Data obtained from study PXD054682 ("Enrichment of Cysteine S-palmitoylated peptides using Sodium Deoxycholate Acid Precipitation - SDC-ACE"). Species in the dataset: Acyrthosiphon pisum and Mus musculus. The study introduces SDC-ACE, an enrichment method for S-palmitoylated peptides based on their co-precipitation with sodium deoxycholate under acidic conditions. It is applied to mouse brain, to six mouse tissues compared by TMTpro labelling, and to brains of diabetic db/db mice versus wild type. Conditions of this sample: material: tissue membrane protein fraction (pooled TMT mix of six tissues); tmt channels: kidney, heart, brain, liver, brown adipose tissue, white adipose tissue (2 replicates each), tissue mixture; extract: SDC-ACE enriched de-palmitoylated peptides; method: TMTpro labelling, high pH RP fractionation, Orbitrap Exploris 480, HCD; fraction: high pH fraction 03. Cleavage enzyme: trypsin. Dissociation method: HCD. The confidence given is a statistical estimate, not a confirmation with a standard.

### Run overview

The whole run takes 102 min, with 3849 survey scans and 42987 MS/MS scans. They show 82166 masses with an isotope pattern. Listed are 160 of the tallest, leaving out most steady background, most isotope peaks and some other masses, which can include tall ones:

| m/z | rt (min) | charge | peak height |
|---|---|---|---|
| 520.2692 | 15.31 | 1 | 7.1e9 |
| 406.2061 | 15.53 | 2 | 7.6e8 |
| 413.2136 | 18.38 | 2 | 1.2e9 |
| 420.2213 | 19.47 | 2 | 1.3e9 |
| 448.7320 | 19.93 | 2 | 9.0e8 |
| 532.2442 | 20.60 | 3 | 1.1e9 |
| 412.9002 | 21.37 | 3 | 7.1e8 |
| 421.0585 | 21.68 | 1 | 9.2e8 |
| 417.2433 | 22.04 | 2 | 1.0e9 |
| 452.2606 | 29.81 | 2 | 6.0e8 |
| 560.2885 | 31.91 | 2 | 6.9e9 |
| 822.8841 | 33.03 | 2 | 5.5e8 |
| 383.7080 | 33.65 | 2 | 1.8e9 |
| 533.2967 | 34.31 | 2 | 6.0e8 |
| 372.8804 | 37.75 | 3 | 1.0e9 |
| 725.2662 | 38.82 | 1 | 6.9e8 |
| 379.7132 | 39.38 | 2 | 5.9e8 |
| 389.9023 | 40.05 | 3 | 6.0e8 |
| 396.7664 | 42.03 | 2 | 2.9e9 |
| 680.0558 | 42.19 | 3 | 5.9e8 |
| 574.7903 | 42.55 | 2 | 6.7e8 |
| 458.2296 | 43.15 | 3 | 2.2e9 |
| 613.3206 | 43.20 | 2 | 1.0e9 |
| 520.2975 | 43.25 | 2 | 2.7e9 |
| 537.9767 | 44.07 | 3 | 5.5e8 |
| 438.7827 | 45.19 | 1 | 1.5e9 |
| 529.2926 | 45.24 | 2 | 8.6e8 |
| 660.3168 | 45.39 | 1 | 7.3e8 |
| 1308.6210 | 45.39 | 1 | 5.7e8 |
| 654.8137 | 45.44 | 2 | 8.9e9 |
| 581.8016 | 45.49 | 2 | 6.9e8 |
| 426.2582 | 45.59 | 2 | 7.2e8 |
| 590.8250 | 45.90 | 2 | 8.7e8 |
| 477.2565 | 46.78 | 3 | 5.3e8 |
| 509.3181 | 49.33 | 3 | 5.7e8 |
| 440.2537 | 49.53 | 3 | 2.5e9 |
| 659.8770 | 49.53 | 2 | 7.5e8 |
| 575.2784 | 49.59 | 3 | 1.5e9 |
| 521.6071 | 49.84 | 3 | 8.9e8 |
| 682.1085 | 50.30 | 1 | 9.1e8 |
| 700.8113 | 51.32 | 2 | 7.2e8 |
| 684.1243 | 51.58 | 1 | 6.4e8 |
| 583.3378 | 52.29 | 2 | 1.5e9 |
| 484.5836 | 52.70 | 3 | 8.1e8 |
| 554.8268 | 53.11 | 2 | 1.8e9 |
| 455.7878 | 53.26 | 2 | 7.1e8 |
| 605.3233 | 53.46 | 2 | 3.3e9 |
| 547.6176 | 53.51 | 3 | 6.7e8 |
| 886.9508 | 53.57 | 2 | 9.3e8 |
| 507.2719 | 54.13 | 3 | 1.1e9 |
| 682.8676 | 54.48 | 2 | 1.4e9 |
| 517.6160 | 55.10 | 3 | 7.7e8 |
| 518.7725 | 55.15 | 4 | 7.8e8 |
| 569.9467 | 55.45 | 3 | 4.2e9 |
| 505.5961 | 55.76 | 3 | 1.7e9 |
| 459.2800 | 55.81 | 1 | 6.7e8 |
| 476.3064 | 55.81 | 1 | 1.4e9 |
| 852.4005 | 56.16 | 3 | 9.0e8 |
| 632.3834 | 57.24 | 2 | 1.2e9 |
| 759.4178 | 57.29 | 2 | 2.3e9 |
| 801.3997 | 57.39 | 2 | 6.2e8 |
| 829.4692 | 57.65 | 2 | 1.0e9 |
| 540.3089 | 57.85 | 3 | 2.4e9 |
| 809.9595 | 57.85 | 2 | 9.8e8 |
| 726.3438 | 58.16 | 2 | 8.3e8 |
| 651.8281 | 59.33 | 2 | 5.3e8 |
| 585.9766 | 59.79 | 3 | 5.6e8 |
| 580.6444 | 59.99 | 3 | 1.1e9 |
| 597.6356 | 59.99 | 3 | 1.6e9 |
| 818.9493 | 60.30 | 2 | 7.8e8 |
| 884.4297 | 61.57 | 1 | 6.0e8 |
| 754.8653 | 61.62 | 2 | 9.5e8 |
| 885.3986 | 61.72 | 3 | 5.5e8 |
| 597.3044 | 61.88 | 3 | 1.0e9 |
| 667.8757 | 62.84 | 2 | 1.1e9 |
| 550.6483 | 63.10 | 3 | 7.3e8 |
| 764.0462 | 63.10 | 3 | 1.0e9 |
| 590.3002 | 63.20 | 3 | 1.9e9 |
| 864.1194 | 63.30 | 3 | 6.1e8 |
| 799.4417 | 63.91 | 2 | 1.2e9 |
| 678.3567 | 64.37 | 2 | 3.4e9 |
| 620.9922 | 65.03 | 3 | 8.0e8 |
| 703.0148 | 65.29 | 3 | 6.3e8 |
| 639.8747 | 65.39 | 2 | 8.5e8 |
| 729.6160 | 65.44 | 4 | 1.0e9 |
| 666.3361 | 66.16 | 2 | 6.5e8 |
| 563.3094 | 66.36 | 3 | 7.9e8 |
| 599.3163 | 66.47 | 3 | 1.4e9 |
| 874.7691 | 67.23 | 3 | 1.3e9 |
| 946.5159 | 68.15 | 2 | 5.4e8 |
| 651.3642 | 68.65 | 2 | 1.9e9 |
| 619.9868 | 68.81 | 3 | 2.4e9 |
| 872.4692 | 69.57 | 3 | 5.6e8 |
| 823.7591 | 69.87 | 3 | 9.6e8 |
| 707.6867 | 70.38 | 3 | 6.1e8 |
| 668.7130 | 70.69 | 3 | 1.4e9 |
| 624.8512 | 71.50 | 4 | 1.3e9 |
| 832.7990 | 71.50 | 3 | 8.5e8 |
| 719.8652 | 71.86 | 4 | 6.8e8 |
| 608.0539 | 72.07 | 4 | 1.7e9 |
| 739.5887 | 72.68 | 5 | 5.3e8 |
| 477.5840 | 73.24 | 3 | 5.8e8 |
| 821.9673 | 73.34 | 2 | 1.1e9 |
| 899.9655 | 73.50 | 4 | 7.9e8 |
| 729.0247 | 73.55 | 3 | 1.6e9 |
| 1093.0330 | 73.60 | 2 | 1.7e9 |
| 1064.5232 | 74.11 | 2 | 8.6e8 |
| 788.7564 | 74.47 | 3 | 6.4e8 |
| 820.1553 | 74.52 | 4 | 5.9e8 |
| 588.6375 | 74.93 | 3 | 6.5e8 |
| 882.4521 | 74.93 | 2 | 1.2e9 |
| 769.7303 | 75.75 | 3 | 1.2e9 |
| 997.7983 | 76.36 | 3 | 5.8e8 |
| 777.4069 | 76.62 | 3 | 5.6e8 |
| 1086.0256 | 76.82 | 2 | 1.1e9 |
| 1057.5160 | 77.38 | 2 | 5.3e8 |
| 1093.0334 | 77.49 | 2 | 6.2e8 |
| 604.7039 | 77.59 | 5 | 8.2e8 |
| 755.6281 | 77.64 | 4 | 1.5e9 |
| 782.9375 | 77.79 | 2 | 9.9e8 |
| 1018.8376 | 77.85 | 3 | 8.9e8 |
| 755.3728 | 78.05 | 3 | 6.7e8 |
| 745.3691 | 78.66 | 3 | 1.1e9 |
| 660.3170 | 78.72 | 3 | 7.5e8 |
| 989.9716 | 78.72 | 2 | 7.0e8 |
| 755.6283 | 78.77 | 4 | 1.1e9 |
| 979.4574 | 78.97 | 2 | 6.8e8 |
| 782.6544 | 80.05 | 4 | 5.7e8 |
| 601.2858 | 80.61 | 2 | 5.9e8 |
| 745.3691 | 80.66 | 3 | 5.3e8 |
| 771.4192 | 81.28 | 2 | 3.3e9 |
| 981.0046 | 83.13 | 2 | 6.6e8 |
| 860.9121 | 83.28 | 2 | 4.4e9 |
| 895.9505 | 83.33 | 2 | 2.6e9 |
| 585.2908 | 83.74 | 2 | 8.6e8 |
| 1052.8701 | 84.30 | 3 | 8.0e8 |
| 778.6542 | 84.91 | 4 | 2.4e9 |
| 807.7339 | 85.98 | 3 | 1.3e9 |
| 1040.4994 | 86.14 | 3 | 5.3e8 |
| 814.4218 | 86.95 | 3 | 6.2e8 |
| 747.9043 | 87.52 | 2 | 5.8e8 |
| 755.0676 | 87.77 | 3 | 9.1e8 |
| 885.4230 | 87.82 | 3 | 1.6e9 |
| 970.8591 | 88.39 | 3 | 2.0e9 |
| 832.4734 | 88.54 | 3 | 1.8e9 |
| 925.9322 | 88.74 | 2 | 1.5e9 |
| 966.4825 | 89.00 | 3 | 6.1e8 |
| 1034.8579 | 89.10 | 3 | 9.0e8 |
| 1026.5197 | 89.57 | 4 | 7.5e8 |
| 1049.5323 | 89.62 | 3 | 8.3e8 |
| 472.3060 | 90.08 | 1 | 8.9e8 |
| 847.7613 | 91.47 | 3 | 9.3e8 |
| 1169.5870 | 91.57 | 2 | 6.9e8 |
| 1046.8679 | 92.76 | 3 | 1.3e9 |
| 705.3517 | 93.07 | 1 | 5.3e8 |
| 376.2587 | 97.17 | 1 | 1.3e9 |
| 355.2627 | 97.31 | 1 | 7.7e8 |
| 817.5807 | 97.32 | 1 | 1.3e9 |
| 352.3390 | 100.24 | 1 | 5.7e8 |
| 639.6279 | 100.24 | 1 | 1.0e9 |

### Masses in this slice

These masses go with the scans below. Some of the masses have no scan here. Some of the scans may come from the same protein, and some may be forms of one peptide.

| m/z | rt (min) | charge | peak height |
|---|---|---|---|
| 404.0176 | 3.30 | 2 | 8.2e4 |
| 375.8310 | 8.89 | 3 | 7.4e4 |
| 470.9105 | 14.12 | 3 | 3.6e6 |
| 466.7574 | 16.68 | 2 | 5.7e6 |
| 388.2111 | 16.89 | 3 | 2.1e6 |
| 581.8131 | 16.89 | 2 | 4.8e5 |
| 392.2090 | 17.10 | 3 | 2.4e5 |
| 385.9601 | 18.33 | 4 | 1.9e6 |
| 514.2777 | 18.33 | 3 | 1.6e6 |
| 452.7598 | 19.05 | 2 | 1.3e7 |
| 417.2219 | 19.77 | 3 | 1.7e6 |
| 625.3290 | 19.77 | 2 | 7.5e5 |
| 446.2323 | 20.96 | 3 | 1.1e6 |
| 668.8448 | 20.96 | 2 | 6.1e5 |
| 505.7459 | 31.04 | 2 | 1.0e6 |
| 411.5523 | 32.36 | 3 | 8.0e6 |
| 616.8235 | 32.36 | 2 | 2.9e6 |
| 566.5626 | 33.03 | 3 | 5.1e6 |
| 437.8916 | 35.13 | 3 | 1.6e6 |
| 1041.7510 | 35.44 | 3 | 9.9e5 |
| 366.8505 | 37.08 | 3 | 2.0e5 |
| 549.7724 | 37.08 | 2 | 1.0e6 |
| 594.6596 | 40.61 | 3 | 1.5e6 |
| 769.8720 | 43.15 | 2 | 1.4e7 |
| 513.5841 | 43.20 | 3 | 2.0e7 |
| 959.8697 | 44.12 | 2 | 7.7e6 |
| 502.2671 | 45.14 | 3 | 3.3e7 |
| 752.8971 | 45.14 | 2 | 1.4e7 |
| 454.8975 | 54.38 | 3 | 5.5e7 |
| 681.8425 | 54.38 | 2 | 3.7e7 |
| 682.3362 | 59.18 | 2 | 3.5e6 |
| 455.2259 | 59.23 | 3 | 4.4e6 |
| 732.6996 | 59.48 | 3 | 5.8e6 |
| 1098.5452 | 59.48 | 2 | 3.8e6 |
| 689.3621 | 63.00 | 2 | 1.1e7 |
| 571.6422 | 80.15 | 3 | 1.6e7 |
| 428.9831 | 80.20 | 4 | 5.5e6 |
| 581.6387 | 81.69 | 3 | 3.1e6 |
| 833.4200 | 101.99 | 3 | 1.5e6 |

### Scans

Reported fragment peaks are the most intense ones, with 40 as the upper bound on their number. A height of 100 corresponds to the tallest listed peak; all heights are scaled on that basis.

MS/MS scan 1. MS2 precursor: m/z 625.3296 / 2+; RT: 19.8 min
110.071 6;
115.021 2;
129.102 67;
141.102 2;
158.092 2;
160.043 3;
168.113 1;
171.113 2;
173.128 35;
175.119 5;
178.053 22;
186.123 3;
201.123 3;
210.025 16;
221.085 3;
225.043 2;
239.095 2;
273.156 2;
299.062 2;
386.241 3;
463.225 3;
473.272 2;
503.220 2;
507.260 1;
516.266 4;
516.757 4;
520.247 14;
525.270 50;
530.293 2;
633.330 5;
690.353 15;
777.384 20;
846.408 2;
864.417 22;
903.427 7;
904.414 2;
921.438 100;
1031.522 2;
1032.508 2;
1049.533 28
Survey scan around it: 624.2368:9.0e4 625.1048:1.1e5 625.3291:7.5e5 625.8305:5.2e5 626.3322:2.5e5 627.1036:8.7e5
Labelled peaks: y1 at 175.119, y5 at 463.225, y6 at 520.247, y7 at 633.330, y8 at 690.353, y9 at 777.384, y10 at 864.417, y11 at 921.438, y12 at 1049.533, y12++ at 525.270, b2 at 201.123, b4 at 386.241, b5 at 473.272, y1-NH3 at 158.092, y6-NH3 at 503.220, y10-H2O at 846.408, y11-H2O at 903.427, y11-NH3 at 904.414, y12-H2O at 1031.522, y12-NH3 at 1032.508, y12-H2O++ at 516.266, y12-NH3++ at 516.757, a2 at 173.128, int GL at 171.113, int KG at 186.123, int KGS at 273.156
Best match: SIKGSSGLGGGSSR
Reliability: 0.99
From: Keratin, type I cytoskeletal 17 (Krt17, Q9QWL7) (or a close relative), a common contaminant

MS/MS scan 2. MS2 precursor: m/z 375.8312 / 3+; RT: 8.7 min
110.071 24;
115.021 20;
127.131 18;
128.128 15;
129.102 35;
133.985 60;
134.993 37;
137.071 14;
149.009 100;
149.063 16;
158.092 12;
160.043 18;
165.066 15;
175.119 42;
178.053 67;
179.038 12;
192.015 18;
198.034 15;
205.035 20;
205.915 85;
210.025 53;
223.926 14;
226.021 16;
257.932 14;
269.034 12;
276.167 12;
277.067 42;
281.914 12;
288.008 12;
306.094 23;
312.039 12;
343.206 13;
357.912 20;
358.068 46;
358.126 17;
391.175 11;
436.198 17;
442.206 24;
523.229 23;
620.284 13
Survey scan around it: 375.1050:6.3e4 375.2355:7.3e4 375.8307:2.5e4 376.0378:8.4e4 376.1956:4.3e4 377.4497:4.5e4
Labelled peaks: y1 at 175.119, y2 at 276.167, y3 at 436.198, y4 at 523.229, y5 at 620.284, b3 at 391.175, y1-NH3 at 158.092, b4-CH4SO at 442.206
Best match: RSM[Oxidation]DPSC[Carbamidomethyl]TR
Reliability: 0.90
From: Myeloid-associated differentiation marker (Myadm, O35682)

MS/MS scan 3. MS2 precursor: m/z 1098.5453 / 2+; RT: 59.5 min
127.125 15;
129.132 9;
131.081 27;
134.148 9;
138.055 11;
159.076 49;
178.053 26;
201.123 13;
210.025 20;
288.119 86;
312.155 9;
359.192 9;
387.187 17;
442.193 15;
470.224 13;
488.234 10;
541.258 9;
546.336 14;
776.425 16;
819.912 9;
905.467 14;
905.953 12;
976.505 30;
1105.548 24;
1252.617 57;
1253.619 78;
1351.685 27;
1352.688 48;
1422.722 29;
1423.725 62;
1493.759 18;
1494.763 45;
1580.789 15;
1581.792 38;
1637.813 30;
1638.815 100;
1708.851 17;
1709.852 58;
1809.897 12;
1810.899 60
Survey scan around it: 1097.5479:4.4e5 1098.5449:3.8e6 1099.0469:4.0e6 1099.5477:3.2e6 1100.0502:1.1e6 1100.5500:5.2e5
Labelled peaks: y5 at 546.336, y7 at 776.425, y8 at 905.467, y9 at 976.505, y10 at 1105.548, y11 at 1252.617, y12 at 1351.685, y13 at 1422.722, y14 at 1493.759, y15 at 1580.789, y16 at 1637.813, y17 at 1708.851, y18 at 1809.897, b2 at 159.076, b3 at 288.119, b4 at 387.187, b5 at 488.234, b5-H2O at 470.224, b6-H2O at 541.258, a2 at 131.081, a4 at 359.192, int VT at 201.123, y11 M+1 at 1253.619
Best match: SAEVTAGSAAVFEAETERSGVK
Reliability: 0.99
From: a variant or close relative of Myosin-binding protein C, cardiac-type (Mybpc3, O70468)

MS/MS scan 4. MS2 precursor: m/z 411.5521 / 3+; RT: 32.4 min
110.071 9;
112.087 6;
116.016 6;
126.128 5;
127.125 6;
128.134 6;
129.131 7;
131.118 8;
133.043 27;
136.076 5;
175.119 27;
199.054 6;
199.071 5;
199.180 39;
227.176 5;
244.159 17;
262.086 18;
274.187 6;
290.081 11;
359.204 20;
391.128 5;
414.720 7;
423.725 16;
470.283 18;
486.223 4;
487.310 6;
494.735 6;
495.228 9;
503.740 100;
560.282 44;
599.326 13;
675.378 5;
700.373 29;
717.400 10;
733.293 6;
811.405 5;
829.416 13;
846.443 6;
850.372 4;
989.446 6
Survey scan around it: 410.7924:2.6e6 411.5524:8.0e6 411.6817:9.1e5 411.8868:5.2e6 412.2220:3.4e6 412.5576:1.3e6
Labelled peaks: y1 at 175.119, y2 at 274.187, y4 at 487.310, y4++ at 244.159, y6 at 717.400, y6++ at 359.204, y7 at 846.443, y7++ at 423.725, y8++ at 503.740, y9++ at 560.282, b2 at 227.176, y4-NH3 at 470.283, y5-NH3 at 599.326, y6-NH3 at 700.373, y7-NH3 at 829.416, y7-H2O++ at 414.720, y8-NH3 at 989.446, y8-H2O++ at 494.735, y8-NH3++ at 495.228, a2 at 199.180, int C[Carbamidomethyl]E-CO at 262.086, int C[Carbamidomethyl]E at 290.081, int C[Carbamidomethyl]ET at 391.128, immonium R-NH3 at 112.087, immonium C(cam) at 133.043
Best match: LLC[Carbamidomethyl]ETEGRVR
Reliability: 0.99
From: Myosin-binding protein C, cardiac-type (Mybpc3, O70468)

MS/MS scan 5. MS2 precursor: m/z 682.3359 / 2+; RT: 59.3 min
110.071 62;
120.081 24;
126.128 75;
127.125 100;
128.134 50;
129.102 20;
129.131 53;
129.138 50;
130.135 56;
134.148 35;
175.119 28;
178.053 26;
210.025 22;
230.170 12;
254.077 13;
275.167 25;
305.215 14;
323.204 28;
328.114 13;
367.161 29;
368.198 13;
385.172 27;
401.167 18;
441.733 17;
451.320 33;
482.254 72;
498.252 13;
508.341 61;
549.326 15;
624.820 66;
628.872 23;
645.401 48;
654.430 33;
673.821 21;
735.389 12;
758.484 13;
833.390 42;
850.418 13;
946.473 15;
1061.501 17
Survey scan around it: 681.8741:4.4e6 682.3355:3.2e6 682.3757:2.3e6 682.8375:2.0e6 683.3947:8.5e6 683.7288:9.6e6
Labelled peaks: y1 at 175.119, y4 at 549.326, y7 at 850.418, y8++ at 482.254, y11++ at 624.820, b4 at 401.167, y7-NH3 at 833.390, y8-NH3 at 946.473, y9-NH3 at 1061.501, prec-NH3++ at 673.821, immonium F at 120.081
Best match: N[Deamidated]GLDLGEDARFR
Reliability: 0.90
From: Myosin-binding protein C, cardiac-type (Mybpc3, O70468)

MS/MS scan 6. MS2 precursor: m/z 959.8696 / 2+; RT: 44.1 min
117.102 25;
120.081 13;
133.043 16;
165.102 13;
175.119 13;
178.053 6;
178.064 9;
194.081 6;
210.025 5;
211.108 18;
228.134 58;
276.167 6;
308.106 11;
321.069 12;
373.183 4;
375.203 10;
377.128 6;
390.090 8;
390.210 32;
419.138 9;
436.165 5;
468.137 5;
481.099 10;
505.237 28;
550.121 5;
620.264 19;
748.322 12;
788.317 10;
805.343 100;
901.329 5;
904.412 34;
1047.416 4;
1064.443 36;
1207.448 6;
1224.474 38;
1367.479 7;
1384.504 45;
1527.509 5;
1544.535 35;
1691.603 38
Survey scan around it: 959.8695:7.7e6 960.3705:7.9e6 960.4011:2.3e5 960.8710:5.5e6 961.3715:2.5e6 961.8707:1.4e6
Labelled peaks: y1 at 175.119, y2 at 276.167, y3 at 390.210, y4 at 505.237, y5 at 620.264, y6 at 748.322, y7 at 805.343, y8 at 904.412, y9 at 1064.443, y10 at 1224.474, y11 at 1384.504, y12 at 1544.535, y13 at 1691.603, b2 at 228.134, b3 at 375.203, y3-NH3 at 373.183, y7-NH3 at 788.317, y9-NH3 at 1047.416, y10-NH3 at 1207.448, y11-NH3 at 1367.479, y12-NH3 at 1527.509, y14-H2O++ at 901.329, b2-NH3 at 211.108, int FC[Carbamidomethyl] at 308.106, int C[Carbamidomethyl]C[Carbamidomethyl] at 321.069, int QFC[Carbamidomethyl] at 436.165, int FC[Carbamidomethyl]C[Carbamidomethyl] at 468.137, int C[Carbamidomethyl]C[Carbamidomethyl]C[Carbamidomethyl] at 481.099, immonium F at 120.081, immonium C(cam) at 133.043
Best match: VQFC[Carbamidomethyl]C[Carbamidomethyl]C[Carbamidomethyl]C[Carbamidomethyl]VGQDDNTR
Reliability: 0.99
From: Diacylglycerol lipase-beta (Daglb, Q91WC9)

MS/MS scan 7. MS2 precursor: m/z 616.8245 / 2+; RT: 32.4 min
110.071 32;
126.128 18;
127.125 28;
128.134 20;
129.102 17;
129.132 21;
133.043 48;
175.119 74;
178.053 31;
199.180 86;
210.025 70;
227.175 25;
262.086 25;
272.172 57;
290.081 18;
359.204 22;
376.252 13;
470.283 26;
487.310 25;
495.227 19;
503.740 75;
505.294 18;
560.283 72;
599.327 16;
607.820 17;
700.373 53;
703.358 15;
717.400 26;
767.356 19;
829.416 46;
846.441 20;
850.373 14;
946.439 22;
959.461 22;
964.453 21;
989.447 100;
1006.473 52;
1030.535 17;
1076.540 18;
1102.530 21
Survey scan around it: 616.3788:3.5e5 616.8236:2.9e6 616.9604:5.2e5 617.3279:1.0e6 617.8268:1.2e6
The same neutral mass as scan 4, in a different charge state and at about the same time. The peaks in common include that scan's b2, y1, y4, y6, y6++, y7, y8++ and y9++.
Labelled peaks: y1 at 175.119, y4 at 487.310, y6 at 717.400, y6++ at 359.204, y7 at 846.441, y8 at 1006.473, y8++ at 503.740, y9++ at 560.283, b2 at 227.175, b8 at 959.461, y4-NH3 at 470.283, y5-NH3 at 599.327, y6-NH3 at 700.373, y7-NH3 at 829.416, y8-NH3 at 989.447, y8-NH3++ at 495.227, y9-NH3 at 1102.530, a2 at 199.180, prec-H2O++ at 607.820, int C[Carbamidomethyl]E-CO at 262.086, int C[Carbamidomethyl]E at 290.081, immonium C(cam) at 133.043
Best match: LLC[Carbamidomethyl]ETEGRVR
Reliability: 0.99
From: Myosin-binding protein C, cardiac-type (Mybpc3, O70468)

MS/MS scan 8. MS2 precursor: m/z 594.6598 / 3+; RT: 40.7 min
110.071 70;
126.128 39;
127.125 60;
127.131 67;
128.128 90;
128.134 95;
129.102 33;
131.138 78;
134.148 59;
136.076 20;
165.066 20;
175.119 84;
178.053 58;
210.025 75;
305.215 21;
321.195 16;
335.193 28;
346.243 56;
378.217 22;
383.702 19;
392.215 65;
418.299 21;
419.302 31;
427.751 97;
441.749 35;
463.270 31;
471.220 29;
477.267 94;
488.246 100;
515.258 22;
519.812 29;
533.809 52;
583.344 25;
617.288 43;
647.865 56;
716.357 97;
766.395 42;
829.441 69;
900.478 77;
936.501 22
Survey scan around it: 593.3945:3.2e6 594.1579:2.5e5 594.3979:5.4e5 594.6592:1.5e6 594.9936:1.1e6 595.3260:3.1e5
Labelled peaks: y1 at 175.119, y4 at 488.246, y5 at 617.288, y6 at 716.357, y7 at 829.441, y8 at 900.478, b6++ at 335.193, b7++ at 392.215, b8++ at 441.749, b9++ at 477.267, b10++ at 533.809, b11++ at 583.344, b12++ at 647.865, y4-NH3 at 471.220, b7-NH3 at 766.395, b7-NH3++ at 383.702, b9-NH3 at 936.501
Best match: RRVGAENVAIVEPSER
Reliability: 0.99
From: Sulfide:quinone oxidoreductase, mitochondrial (Sqor, Q9R112)

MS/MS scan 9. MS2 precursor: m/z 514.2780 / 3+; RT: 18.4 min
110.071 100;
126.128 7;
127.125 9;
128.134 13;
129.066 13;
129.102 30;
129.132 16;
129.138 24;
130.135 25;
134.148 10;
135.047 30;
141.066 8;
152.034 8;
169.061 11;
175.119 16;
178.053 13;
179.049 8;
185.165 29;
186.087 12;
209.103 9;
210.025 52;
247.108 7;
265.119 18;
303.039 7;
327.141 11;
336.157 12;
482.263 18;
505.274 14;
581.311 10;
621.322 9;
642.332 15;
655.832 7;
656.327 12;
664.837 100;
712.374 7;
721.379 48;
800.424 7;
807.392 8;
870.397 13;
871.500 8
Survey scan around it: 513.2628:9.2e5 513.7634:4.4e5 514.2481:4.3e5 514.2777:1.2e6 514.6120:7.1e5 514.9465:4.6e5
Labelled peaks: y1 at 175.119, y4 at 505.274, y5 at 642.332, y10++ at 621.322, y11++ at 664.837, y12++ at 721.379, b7 at 800.424, y11-H2O++ at 655.832, y11-NH3++ at 656.327, y12-H2O++ at 712.374, a2 at 185.165, immonium H at 110.071
Best match: VISSREQVHQTTR
Reliability: 0.99
From: Keratin, type I cytoskeletal 17 (Krt17, Q9QWL7) (or a close relative), a common contaminant

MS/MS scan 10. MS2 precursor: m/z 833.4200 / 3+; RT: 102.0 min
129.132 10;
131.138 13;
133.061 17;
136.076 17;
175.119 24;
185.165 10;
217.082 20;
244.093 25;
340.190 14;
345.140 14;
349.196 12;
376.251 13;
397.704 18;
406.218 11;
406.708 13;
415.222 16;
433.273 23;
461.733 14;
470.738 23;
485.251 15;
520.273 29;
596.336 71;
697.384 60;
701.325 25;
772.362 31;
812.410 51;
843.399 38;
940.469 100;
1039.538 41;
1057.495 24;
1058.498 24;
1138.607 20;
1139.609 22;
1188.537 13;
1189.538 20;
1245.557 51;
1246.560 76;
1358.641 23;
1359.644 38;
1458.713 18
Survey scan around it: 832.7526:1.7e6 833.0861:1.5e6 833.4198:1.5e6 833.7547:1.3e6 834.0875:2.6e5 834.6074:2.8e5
Labelled peaks: no ion series assigned
Best match: none found

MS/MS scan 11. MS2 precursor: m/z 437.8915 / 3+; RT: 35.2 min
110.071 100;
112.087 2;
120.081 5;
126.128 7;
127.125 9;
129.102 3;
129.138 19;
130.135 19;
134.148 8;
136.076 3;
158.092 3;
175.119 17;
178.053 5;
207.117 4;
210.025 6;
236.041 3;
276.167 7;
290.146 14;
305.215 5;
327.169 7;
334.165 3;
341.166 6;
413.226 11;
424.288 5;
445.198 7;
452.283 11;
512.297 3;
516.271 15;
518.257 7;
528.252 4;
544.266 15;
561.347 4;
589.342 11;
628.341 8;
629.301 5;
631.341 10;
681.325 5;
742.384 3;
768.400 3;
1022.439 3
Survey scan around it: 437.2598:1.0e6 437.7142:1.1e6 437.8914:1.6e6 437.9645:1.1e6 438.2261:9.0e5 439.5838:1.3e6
Labelled peaks: y1 at 175.119, y2 at 290.146, y4 at 518.257, y5 at 631.341, y6 at 768.400, b3 at 445.198, b4 at 544.266, b5 at 681.325, b5++ at 341.166, y1-NH3 at 158.092, a4 at 516.271, immonium H at 110.071, immonium R-NH3 at 112.087
Best match: RC[Carbamidomethyl]QVHLLDDR
Reliability: 0.99
From: FERM domain-containing protein 4A (Frmd4a, Q8BIE6)

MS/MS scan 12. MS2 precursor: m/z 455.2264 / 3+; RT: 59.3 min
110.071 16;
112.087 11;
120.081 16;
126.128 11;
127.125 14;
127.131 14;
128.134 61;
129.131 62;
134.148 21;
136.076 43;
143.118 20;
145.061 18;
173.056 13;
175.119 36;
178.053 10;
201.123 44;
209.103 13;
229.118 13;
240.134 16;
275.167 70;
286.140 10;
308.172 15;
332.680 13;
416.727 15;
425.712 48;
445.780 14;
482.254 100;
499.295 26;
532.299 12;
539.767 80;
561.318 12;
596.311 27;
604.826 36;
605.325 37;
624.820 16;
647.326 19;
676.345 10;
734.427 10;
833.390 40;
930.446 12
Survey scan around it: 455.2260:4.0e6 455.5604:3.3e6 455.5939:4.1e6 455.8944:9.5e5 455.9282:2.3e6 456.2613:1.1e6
The same neutral mass as scan 5, at another charge and at about the same time. Shared peaks include that scan's y1, y8++ and y11++.
Labelled peaks: y1 at 175.119, y4++ at 275.167, y5++ at 332.680, y7++ at 425.712, y8++ at 482.254, y9++ at 539.767, y10++ at 596.311, y11++ at 624.820, b2 at 173.056, b3 at 286.140, y4-NH3 at 532.299, y5-NH3 at 647.326, y7-NH3 at 833.390, a2 at 145.061, int LD-CO at 201.123, int LD at 229.118, immonium R-NH3 at 112.087, immonium F at 120.081
Best match: N[Deamidated]GLDLGEDARFR
Reliability: 0.99
From: Myosin-binding protein C, cardiac-type (Mybpc3, O70468)

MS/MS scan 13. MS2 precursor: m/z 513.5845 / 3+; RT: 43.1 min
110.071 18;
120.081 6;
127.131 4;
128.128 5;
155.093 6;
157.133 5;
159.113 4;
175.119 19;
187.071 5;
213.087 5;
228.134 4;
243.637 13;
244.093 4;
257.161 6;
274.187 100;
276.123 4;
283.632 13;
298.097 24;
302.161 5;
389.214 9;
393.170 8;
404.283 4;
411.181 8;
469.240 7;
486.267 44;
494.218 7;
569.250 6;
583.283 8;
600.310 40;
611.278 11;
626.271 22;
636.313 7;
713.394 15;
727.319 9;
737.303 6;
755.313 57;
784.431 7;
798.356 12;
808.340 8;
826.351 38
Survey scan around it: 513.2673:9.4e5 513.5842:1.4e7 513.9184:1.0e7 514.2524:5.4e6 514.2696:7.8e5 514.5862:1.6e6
Labelled peaks: y1 at 175.119, y2 at 274.187, y3 at 389.214, y4 at 486.267, y4++ at 243.637, y5 at 600.310, y6 at 713.394, y7 at 784.431, b2 at 298.097, b3 at 411.181, b5 at 569.250, b6 at 626.271, b7 at 755.313, b8 at 826.351, y2-NH3 at 257.161, y4-NH3 at 469.240, y5-NH3 at 583.283, b3-H2O at 393.170, b4-H2O at 494.218, b5-H2O++ at 276.123, b7-H2O at 737.303, b8-H2O at 808.340, a7 at 727.319, a8 at 798.356, int GE at 187.071, int PD at 213.087, int LN at 228.134, int GGE at 244.093, immonium H at 110.071
Best match: HC[Carbamidomethyl]LTGGEALNPDVR
Reliability: 0.99
From: Acyl-coenzyme A synthetase ACSM5, mitochondrial (Acsm5, Q8BGA8)

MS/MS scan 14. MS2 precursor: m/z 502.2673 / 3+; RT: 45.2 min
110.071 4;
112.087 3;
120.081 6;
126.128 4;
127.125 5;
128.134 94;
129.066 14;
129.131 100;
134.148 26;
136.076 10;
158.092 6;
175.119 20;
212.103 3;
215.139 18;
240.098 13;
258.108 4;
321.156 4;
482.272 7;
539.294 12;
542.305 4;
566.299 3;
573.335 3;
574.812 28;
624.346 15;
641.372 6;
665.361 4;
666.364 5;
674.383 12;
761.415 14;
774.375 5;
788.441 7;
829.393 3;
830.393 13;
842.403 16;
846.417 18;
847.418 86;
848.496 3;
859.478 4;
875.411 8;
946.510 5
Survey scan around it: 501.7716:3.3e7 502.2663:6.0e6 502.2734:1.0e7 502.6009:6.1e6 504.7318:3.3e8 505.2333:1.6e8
Labelled peaks: y1 at 175.119, y8++ at 482.272, y9++ at 539.294, y10++ at 574.812, y11++ at 624.346, b2 at 258.108, y1-NH3 at 158.092, y4-NH3 at 542.305, y5-NH3 at 641.372, y6-NH3 at 788.441, y7-NH3 at 859.478, y8-NH3 at 946.510, y10-NH3++ at 566.299, b2-H2O at 240.098, immonium R-NH3 at 112.087, immonium F at 120.081
Best match: EQVANSAFVERVR
Reliability: 0.90
From: Heat shock protein HSP 90-beta (Hsp90ab1, P11499)

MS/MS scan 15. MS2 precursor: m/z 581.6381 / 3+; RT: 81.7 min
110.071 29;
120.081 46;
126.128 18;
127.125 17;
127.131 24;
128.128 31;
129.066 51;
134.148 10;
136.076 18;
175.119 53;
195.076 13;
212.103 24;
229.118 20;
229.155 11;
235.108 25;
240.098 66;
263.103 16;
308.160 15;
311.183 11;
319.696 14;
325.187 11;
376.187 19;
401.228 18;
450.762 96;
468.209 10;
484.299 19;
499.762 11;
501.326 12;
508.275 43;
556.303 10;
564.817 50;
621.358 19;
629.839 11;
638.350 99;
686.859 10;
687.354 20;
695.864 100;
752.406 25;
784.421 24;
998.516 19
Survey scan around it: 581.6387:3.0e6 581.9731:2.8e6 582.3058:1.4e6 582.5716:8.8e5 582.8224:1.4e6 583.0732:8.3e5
Labelled peaks: y1 at 175.119, y4 at 501.326, y5++ at 319.696, y6++ at 401.228, y7++ at 450.762, y8++ at 508.275, y9++ at 564.817, y10++ at 638.350, y11++ at 695.864, y12++ at 752.406, b2 at 240.098, b4 at 468.209, y4-NH3 at 484.299, y5-NH3 at 621.358, y5-NH3++ at 311.183, y6-NH3 at 784.421, y8-NH3 at 998.516, y8-NH3++ at 499.762, y9-NH3++ at 556.303, y10-NH3++ at 629.839, y11-H2O++ at 686.859, y11-NH3++ at 687.354, a2 at 212.103, a3 at 325.187, int ID at 229.118, int DF-CO at 235.108, int DF at 263.103, int IDF at 376.187, immonium H at 110.071, immonium F at 120.081, immonium Y at 136.076
Best match: [Gln->pyro-Glu]-QQIDFLDVYHGLRR
Reliability: 0.99
From: LETM1 domain-containing protein 1 (Letmd1, Q924L1)

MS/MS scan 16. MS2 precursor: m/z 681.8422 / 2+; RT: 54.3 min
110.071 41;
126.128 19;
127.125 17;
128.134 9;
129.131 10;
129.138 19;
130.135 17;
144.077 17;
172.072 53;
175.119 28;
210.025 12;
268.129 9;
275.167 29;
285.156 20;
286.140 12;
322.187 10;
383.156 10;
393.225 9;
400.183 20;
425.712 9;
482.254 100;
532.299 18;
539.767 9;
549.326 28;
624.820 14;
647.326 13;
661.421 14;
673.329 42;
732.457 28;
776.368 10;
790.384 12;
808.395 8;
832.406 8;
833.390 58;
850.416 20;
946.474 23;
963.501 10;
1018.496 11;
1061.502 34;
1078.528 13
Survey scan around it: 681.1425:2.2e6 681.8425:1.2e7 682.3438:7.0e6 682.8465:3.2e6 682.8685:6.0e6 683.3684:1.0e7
Against scan 5, this peptide measures about 0.99 Da lighter. Shared peaks include scan 5's y1, y4, y7, y8++ and y11++. Shifted by that mass: scan 5's b4 to 400.183.
Labelled peaks: y1 at 175.119, y2 at 322.187, y4 at 549.326, y7 at 850.416, y7++ at 425.712, y8 at 963.501, y8++ at 482.254, y9 at 1078.528, y9++ at 539.767, y11++ at 624.820, b2 at 172.072, b3 at 285.156, b4 at 400.183, y4-NH3 at 532.299, y5-NH3 at 647.326, y6-NH3 at 776.368, y7-H2O at 832.406, y7-NH3 at 833.390, y8-NH3 at 946.474, y9-NH3 at 1061.502, b3-NH3 at 268.129, b4-NH3 at 383.156, a2 at 144.077, prec-NH3++ at 673.329, int GLD at 286.140
Best match: NGLDLGEDARFR
Reliability: 0.99
From: Myosin-binding protein C, cardiac-type (Mybpc3, O70468)

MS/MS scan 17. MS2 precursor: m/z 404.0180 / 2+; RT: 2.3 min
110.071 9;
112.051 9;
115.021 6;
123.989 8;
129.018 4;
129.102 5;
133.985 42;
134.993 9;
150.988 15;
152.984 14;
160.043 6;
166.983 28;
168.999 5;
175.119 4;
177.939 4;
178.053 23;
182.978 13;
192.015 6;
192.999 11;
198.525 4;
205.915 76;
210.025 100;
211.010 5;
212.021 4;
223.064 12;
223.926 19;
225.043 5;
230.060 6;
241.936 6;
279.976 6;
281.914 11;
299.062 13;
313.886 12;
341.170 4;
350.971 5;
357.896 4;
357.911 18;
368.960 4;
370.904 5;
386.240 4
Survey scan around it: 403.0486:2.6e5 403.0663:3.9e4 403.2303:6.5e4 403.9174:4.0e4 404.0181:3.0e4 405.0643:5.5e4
Labelled peaks: no ion series assigned
Best match: unknown

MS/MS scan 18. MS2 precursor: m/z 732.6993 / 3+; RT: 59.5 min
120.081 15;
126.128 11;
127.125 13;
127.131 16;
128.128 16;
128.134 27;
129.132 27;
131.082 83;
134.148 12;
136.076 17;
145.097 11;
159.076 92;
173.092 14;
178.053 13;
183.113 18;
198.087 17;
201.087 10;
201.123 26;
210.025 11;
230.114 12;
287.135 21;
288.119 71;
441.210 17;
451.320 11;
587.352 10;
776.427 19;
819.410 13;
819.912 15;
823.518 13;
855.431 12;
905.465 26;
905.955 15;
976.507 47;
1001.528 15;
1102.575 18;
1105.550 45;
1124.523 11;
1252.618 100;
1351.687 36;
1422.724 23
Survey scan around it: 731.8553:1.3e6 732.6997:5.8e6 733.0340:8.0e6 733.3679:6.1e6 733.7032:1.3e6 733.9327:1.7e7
The same neutral mass as scan 3, at another charge and at about the same time. Shared peaks include scan 3's b3, y7, y8, y9, y10, y11, y12 and y13.
Labelled peaks: y7 at 776.427, y8 at 905.465, y9 at 976.507, y10 at 1105.550, y11 at 1252.618, y12 at 1351.687, y13 at 1422.724, y16++ at 819.410, b2 at 159.076, b3 at 288.119, a2 at 131.082, int TA-CO at 145.097, int TA at 173.092, int VT-H2O at 183.113, int AE at 201.087, int VT at 201.123, int TAG at 230.114, int AGSA at 287.135, immonium F at 120.081, y16++ M+1 at 819.912
Best match: SAEVTAGSAAVFEAETERSGVK
Reliability: 0.90
From: a variant or close relative of Myosin-binding protein C, cardiac-type (Mybpc3, O70468)

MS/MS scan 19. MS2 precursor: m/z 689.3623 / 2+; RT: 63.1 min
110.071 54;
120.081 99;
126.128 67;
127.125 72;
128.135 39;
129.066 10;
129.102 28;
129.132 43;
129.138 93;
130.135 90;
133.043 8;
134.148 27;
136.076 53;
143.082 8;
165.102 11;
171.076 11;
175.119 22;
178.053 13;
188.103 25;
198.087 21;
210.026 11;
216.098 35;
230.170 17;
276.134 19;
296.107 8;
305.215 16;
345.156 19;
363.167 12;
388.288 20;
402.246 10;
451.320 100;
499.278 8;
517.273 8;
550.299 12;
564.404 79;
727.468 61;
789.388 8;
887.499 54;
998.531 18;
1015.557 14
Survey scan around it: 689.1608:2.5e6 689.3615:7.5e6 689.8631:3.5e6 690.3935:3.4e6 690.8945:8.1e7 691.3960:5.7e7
Labelled peaks: y1 at 175.119, y4 at 550.299, immonium F at 120.081
Best match: KEQVANSAFVER
Reliability: 0.50
Alternatives: QFSRPRISAC[Carbamidomethyl]R - 0.15; another sequence or form - 0.35
From: Heat shock protein HSP 90-beta (Hsp90ab1, P11499), if the peptide is right

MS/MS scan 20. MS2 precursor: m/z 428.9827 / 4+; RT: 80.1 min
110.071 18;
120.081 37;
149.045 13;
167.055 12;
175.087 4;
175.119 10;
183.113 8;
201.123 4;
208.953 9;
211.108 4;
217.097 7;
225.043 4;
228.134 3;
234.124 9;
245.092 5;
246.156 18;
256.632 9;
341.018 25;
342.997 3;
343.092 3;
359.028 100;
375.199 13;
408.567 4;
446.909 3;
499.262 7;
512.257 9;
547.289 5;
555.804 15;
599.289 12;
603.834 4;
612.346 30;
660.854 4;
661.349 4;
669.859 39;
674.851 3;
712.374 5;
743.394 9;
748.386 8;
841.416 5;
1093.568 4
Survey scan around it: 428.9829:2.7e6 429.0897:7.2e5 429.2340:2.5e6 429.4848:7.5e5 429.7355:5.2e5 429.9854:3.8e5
Labelled peaks: y1 at 175.119, y2 at 246.156, y4 at 512.257, y4++ at 256.632, y5 at 599.289, y6 at 712.374, y7 at 841.416, y8++ at 499.262, y9++ at 555.804, y10++ at 612.346, y10+++ at 408.567, y12++ at 743.394, b2 at 228.134, b3 at 375.199, b11++ at 669.859, b11+++ at 446.909, y9-NH3 at 1093.568, y9-NH3++ at 547.289, y10-NH3++ at 603.834, b2-NH3 at 211.108, b11-H2O++ at 660.854, b11-NH3++ at 661.349, int LS-H2O at 183.113, int LS at 201.123, immonium H at 110.071, immonium F at 120.081
Best match: LNFDLLRELSHEAR
Reliability: 0.99
From: Myosin-binding protein C, cardiac-type (Mybpc3, O70468)

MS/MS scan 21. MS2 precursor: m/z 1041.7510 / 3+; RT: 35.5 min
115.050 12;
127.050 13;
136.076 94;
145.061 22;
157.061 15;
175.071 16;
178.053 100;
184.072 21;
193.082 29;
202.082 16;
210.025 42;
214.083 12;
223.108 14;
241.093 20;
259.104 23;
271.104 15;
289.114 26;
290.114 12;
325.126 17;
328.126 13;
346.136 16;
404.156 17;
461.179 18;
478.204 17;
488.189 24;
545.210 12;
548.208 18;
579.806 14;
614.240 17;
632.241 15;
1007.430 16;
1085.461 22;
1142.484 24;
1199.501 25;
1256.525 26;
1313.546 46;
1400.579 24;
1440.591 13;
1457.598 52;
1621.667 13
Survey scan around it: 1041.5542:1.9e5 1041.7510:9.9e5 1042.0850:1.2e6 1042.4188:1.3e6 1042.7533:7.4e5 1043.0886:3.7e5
Labelled peaks: no ion series assigned
Best match: no reliable match

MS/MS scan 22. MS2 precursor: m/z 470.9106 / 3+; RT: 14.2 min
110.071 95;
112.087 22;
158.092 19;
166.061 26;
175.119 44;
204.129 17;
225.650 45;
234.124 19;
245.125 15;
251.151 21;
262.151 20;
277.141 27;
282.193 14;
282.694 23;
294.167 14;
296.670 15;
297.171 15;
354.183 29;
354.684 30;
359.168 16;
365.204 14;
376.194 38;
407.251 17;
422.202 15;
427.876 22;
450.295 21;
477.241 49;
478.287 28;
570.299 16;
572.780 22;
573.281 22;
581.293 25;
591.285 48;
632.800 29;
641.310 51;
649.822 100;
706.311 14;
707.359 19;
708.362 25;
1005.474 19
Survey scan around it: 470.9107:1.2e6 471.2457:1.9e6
Labelled peaks: y1 at 175.119, y2 at 262.151, y3 at 376.194, y4 at 477.241, y5 at 591.285, y6 at 706.311, b2 at 251.151, b3 at 407.251, b3++ at 204.129, b4 at 478.287, y1-NH3 at 158.092, y2-NH3 at 245.125, y3-NH3 at 359.168, a4 at 450.295, int HR at 294.167, int HRA at 365.204, immonium H at 110.071, immonium R-NH3 at 112.087
Best match: IHRAINDNTNSR
Reliability: 0.99
From: Transmembrane emp24 domain-containing protein 2 (Tmed2, Q9R0Q3)

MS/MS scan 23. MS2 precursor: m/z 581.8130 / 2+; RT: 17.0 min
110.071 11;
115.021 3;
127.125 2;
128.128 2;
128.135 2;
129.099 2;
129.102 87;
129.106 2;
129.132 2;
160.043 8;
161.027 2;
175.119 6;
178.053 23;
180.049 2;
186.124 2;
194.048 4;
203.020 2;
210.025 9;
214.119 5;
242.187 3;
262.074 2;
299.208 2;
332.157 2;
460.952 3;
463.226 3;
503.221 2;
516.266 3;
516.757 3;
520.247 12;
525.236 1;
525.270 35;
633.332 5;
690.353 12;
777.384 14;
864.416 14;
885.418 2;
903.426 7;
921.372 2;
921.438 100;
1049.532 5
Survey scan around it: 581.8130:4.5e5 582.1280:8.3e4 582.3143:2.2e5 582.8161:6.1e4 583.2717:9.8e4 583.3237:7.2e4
Against scan 1, the neutral mass is about 87.03 Da lighter. Recurring here: that scan's y6, y7, y8, y9, y10, y11, y12 and y12++. Moved by the same mass: that scan's b4 to 299.208 (b3 here).
Labelled peaks: y1 at 175.119, y5 at 463.226, y6 at 520.247, y7 at 633.332, y8 at 690.353, y9 at 777.384, y10 at 864.416, y11 at 921.438, y12 at 1049.532, y12++ at 525.270, b2 at 242.187, b3 at 299.208, y3-NH3 at 332.157, y6-NH3 at 503.221, y11-H2O at 903.426, y12-H2O++ at 516.266, y12-NH3++ at 516.757, int KG at 186.124
Best match: IKGSSGLGGGSSR
Reliability: 0.99
From: Keratin, type I cytoskeletal 17 (Krt17, Q9QWL7) (or a close relative), a common contaminant

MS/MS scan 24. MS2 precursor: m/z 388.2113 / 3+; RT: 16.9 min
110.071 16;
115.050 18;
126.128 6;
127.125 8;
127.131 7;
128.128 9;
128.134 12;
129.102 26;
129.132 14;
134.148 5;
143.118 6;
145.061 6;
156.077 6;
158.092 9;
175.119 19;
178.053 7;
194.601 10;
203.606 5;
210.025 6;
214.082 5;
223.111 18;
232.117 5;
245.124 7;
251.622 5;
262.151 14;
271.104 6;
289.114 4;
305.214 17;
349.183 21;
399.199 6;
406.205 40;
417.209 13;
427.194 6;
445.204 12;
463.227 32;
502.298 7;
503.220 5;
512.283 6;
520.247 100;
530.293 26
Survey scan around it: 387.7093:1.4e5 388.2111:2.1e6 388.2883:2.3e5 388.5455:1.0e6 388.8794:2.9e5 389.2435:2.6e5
Same neutral mass as scan 23, at another charge and at about the same time. Recurring here: that scan's y1, y5 and y6.
Labelled peaks: y1 at 175.119, y2 at 262.151, y3 at 349.183, y4 at 406.205, y4++ at 203.606, y5 at 463.227, y5++ at 232.117, y6 at 520.247, b6 at 530.293, y1-NH3 at 158.092, y2-NH3 at 245.124, y4-H2O++ at 194.601, y5-H2O++ at 223.111, y6-NH3 at 503.220, y6-H2O++ at 251.622, b6-H2O at 512.283, a6 at 502.298, int GG at 115.050, int GS at 145.061, int GSSG at 289.114
Best match: IKGSSGLGGGSSR
Reliability: 0.98
From: Keratin, type I cytoskeletal 17 (Krt17, Q9QWL7) (or a close relative), a common contaminant

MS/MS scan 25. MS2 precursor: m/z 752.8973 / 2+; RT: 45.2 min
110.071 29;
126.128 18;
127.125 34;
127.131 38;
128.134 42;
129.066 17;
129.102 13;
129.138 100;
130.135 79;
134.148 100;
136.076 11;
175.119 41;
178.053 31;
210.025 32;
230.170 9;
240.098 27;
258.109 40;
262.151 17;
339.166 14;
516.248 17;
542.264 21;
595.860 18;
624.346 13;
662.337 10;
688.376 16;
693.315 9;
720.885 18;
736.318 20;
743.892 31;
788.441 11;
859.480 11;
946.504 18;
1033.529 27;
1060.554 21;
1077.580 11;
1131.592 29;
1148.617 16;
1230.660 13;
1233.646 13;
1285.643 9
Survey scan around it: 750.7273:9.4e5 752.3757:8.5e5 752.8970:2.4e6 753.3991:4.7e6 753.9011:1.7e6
The same neutral mass as scan 14, at another charge and at about the same time. Recurring here: that scan's b2, y1 and y11++.
Labelled peaks: y1 at 175.119, y9 at 1077.580, y10 at 1148.617, y11++ at 624.346, y12++ at 688.376, b2 at 258.109, y6-NH3 at 788.441, y7-NH3 at 859.480, y8-NH3 at 946.504, y9-NH3 at 1060.554, y10-NH3 at 1131.592, y11-NH3 at 1230.660, b2-H2O at 240.098, b3-H2O at 339.166, prec-H2O++ at 743.892
Best match: EQVANSAFVERVR
Reliability: 0.99
From: Heat shock protein HSP 90-beta (Hsp90ab1, P11499)

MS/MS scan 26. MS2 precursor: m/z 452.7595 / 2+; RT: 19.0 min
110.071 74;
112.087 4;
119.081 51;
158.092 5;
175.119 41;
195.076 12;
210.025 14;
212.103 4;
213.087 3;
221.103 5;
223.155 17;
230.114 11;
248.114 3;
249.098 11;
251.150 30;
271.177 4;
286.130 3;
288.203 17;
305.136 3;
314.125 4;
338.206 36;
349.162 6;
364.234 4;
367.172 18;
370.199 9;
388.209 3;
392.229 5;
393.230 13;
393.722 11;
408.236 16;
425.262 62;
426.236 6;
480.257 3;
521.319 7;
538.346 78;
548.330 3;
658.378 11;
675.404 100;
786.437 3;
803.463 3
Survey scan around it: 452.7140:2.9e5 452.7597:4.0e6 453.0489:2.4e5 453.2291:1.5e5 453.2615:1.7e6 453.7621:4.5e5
Labelled peaks: y1 at 175.119, y2 at 288.203, y3 at 425.262, y4 at 538.346, y5 at 675.404, y5++ at 338.206, y6 at 803.463, b2 at 230.114, b3 at 367.172, b4 at 480.257, y1-NH3 at 158.092, y2-NH3 at 271.177, y3-NH3 at 408.236, y4-NH3 at 521.319, y5-NH3 at 658.378, y6-NH3 at 786.437, y6-NH3++ at 393.722, b2-H2O at 212.103, b2-NH3 at 213.087, b3-H2O at 349.162, int HL-CO at 223.155, int HL at 251.150, int LHL at 364.234, int HLH at 388.209, immonium H at 110.071, immonium R-NH3 at 112.087
Best match: TQHLHLR
Reliability: 0.99
From: Leukotriene A-4 hydrolase (Lta4h, P24527)

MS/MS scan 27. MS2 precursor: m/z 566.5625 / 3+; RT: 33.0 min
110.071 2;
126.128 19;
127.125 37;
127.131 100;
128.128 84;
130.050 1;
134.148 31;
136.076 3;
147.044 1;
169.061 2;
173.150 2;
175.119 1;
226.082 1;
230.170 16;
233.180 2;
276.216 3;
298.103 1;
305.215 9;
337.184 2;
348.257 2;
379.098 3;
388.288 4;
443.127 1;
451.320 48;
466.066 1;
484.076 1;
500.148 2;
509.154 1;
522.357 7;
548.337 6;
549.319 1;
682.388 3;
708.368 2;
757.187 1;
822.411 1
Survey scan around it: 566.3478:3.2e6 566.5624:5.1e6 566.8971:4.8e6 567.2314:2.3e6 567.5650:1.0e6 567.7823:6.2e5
Labelled peaks: no ion series assigned
Best match: no confident match

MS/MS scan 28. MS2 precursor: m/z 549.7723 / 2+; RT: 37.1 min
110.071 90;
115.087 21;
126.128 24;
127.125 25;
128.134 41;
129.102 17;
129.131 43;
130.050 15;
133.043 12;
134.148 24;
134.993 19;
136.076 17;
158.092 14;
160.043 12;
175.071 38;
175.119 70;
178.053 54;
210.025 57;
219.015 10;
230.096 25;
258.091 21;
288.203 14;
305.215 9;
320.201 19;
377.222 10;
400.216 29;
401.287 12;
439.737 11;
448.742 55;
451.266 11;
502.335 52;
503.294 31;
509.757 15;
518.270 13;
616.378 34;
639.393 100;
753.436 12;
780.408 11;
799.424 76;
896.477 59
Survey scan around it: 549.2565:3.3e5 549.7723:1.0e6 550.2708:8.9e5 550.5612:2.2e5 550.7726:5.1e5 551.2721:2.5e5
Labelled peaks: y1 at 175.119, y2 at 288.203, y3 at 401.287, y4 at 502.335, y5 at 639.393, y5++ at 320.201, y6 at 799.424, y6++ at 400.216, y7 at 896.477, y7++ at 448.742, y1-NH3 at 158.092, y7-H2O++ at 439.737, a2 at 175.071, int PC[Carbamidomethyl]-CO at 230.096, int PC[Carbamidomethyl] at 258.091, immonium H at 110.071, immonium C(cam) at 133.043
Best match: DSPC[Carbamidomethyl]HTLLR
Reliability: 0.99
From: WD repeat-containing protein 72 (Wdr72, D3YYM4)

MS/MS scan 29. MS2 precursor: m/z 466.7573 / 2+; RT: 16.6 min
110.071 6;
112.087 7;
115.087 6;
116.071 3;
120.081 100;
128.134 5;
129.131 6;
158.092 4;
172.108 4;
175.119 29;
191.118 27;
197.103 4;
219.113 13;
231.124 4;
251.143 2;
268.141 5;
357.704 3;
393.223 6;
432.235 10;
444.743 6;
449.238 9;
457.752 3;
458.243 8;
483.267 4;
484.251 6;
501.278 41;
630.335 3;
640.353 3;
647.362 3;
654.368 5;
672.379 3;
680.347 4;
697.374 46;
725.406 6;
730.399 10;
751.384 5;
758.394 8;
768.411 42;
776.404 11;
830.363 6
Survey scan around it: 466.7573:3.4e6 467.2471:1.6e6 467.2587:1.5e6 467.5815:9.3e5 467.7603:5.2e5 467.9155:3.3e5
Labelled peaks: y1 at 175.119, y4 at 501.278, y4++ at 251.143, y6++ at 357.704, y7++ at 393.223, b2 at 219.113, b4 at 432.235, b6 at 630.335, b7 at 758.394, y1-NH3 at 158.092, y4-H2O at 483.267, y4-NH3 at 484.251, y5-NH3 at 640.353, y6-NH3 at 697.374, y7-NH3 at 768.411, a2 at 191.118, a7 at 730.399, prec-H2O++ at 457.752, prec-NH3++ at 458.243, immonium R-NH3 at 112.087, immonium F at 120.081
Best match: FAGRPTQR
Reliability: 0.99
From: Dimethylglycine dehydrogenase, mitochondrial (Dmgdh, Q9DBT9)

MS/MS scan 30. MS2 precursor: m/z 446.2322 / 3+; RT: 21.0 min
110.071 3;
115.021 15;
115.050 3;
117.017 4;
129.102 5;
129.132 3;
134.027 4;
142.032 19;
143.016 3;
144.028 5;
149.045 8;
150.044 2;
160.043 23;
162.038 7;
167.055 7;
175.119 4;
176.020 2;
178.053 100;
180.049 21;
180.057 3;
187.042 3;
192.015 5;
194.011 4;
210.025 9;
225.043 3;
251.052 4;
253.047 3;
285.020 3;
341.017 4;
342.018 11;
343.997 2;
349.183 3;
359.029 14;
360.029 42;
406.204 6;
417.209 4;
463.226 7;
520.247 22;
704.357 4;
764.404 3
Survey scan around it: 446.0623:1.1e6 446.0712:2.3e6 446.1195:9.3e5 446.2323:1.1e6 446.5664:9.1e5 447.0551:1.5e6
Relative to scan 1, this peptide measures about 87.03 Da heavier. Recurring here: that scan's y1, y5 and y6.
Labelled peaks: y1 at 175.119, y3 at 349.183, y4 at 406.204, y5 at 463.226, y6 at 520.247, b8 at 704.357
Best match: SSIKGSSGLGGGSSR
Reliability: 0.90
From: Keratin, type I cytoskeletal 17 (Krt17, Q9QWL7) (or a close relative), a common contaminant

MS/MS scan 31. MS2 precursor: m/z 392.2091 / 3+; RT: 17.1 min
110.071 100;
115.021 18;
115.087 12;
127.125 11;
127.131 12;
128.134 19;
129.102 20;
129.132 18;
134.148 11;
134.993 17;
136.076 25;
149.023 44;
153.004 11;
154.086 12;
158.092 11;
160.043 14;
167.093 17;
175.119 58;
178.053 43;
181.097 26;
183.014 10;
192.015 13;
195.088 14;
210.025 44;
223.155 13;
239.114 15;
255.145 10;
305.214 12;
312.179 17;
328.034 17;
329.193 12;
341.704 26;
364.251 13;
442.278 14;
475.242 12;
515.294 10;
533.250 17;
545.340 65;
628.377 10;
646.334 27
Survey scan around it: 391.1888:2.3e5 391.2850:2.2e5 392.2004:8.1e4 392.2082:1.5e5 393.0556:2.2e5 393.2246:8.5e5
Labelled peaks: y1 at 175.119, y2 at 312.179, y3 at 475.242, b3 at 329.193, b4 at 442.278, y1-NH3 at 158.092, immonium H at 110.071, immonium Y at 136.076
Best match: TRAINGSYHR
Reliability: 0.99
From: LETM1 domain-containing protein 1 (Letmd1, Q924L1)

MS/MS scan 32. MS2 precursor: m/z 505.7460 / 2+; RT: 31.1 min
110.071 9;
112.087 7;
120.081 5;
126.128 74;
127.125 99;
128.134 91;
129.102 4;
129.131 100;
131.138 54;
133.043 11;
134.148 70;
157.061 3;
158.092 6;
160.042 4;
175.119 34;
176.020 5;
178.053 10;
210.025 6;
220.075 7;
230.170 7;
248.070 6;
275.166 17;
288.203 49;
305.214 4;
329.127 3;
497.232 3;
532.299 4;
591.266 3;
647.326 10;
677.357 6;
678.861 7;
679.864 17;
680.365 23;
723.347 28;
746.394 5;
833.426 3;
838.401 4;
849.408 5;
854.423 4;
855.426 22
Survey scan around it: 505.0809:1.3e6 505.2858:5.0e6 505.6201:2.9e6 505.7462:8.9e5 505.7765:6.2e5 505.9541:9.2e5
Labelled peaks: y1 at 175.119, y4++ at 275.166, b2 at 248.070, y1-NH3 at 158.092, y4-NH3 at 532.299, y5-NH3 at 647.326, y6-NH3 at 746.394, y7-NH3 at 833.426, b3-H2O at 329.127, a1 at 133.043, a2 at 220.075, prec-NH3++ at 497.232, immonium R-NH3 at 112.087, immonium F at 120.081
Best match: C[Carbamidomethyl]SVDFARR
Reliability: 0.90
From: Leukotriene A-4 hydrolase (Lta4h, P24527)

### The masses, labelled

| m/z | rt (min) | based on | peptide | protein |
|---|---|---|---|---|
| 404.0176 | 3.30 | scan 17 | no label | - |
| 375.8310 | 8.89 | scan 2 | RSM[Oxidation]DPSC[Carbamidomethyl]TR | Myadm |
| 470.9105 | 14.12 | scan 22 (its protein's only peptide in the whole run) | IHRAINDNTNSR | Tmed2 (rests on one peptide) |
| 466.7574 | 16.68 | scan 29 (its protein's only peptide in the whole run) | FAGRPTQR | Dmgdh (rests on one peptide) |
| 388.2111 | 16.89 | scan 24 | IKGSSGLGGGSSR | Krt17 (or a close relative), a contaminant |
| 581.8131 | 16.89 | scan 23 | IKGSSGLGGGSSR | Krt17 (or a close relative), a contaminant |
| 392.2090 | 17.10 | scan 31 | TRAINGSYHR | Letmd1 |
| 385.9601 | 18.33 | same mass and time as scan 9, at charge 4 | VISSREQVHQTTR | Krt17 (or a close relative), a contaminant |
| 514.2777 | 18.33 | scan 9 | VISSREQVHQTTR | Krt17 (or a close relative), a contaminant |
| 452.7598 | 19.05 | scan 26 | TQHLHLR | Lta4h |
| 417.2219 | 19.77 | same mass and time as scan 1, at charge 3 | SIKGSSGLGGGSSR | Krt17 (or a close relative), a contaminant |
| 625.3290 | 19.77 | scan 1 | SIKGSSGLGGGSSR | Krt17 (or a close relative), a contaminant |
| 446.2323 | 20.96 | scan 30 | SSIKGSSGLGGGSSR | Krt17 (or a close relative), a contaminant |
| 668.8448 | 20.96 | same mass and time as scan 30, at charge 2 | SSIKGSSGLGGGSSR | Krt17 (or a close relative), a contaminant |
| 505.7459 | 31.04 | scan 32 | C[Carbamidomethyl]SVDFARR | Lta4h |
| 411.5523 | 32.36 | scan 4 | LLC[Carbamidomethyl]ETEGRVR | Mybpc3 |
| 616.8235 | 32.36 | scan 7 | LLC[Carbamidomethyl]ETEGRVR | Mybpc3 |
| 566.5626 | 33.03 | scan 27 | no label | - |
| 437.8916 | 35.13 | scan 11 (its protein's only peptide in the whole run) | RC[Carbamidomethyl]QVHLLDDR | Frmd4a (rests on one peptide) |
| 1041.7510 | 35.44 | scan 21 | no label | - |
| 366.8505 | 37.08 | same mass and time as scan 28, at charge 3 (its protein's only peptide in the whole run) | DSPC[Carbamidomethyl]HTLLR | Wdr72 (rests on one peptide) |
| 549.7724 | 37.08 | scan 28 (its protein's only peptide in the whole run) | DSPC[Carbamidomethyl]HTLLR | Wdr72 (rests on one peptide) |
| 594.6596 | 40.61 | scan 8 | RRVGAENVAIVEPSER | Sqor |
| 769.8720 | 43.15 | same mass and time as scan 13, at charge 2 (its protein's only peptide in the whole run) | HC[Carbamidomethyl]LTGGEALNPDVR | Acsm5 (rests on one peptide) |
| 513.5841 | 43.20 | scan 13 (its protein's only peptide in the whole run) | HC[Carbamidomethyl]LTGGEALNPDVR | Acsm5 (rests on one peptide) |
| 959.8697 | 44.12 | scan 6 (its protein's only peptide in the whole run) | VQFC[Carbamidomethyl]C[Carbamidomethyl]C[Carbamidomethyl]C[Carbamidomethyl]VGQDDNTR | Daglb (rests on one peptide) |
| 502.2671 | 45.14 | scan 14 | EQVANSAFVERVR | Hsp90ab1 |
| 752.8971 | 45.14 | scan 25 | EQVANSAFVERVR | Hsp90ab1 |
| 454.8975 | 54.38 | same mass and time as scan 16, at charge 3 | NGLDLGEDARFR | Mybpc3 |
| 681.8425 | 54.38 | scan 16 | NGLDLGEDARFR | Mybpc3 |
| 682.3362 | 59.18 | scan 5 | N[Deamidated]GLDLGEDARFR | Mybpc3 |
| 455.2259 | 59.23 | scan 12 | N[Deamidated]GLDLGEDARFR | Mybpc3 |
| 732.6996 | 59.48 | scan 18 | SAEVTAGSAAVFEAETERSGVK | a variant or close relative of Mybpc3 |
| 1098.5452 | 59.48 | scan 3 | SAEVTAGSAAVFEAETERSGVK | a variant or close relative of Mybpc3 |
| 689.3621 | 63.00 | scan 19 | KEQVANSAFVER (uncertain) | Hsp90ab1, if the peptide is right |
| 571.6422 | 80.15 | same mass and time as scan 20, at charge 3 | LNFDLLRELSHEAR | Mybpc3 |
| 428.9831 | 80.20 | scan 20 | LNFDLLRELSHEAR | Mybpc3 |
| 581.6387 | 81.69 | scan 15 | [Gln->pyro-Glu]-QQIDFLDVYHGLRR | Letmd1 |
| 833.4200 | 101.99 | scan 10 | no label | - |

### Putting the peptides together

- Scans 1, 9, 23, 24 and 30: 4 peptides of Keratin, type I cytoskeletal 17 (Krt17, Q9QWL7), a common contaminant. These scans cover residues 12-26 and 421-433 of its 433 residues.
- Scans 3, 4, 5, 7, 12, 16, 18 and 20: 4 peptides of Myosin-binding protein C, cardiac-type (Mybpc3, O70468) or of its close relatives.
- Scans 15 and 31: 2 peptides of LETM1 domain-containing protein 1 (Letmd1, Q924L1). These scans cover residues 64-73 and 175-188 of its 360 residues.
- Scans 26 and 32: 2 peptides of Leukotriene A-4 hydrolase (Lta4h, P24527). These scans cover residues 19-33 of its 611 residues.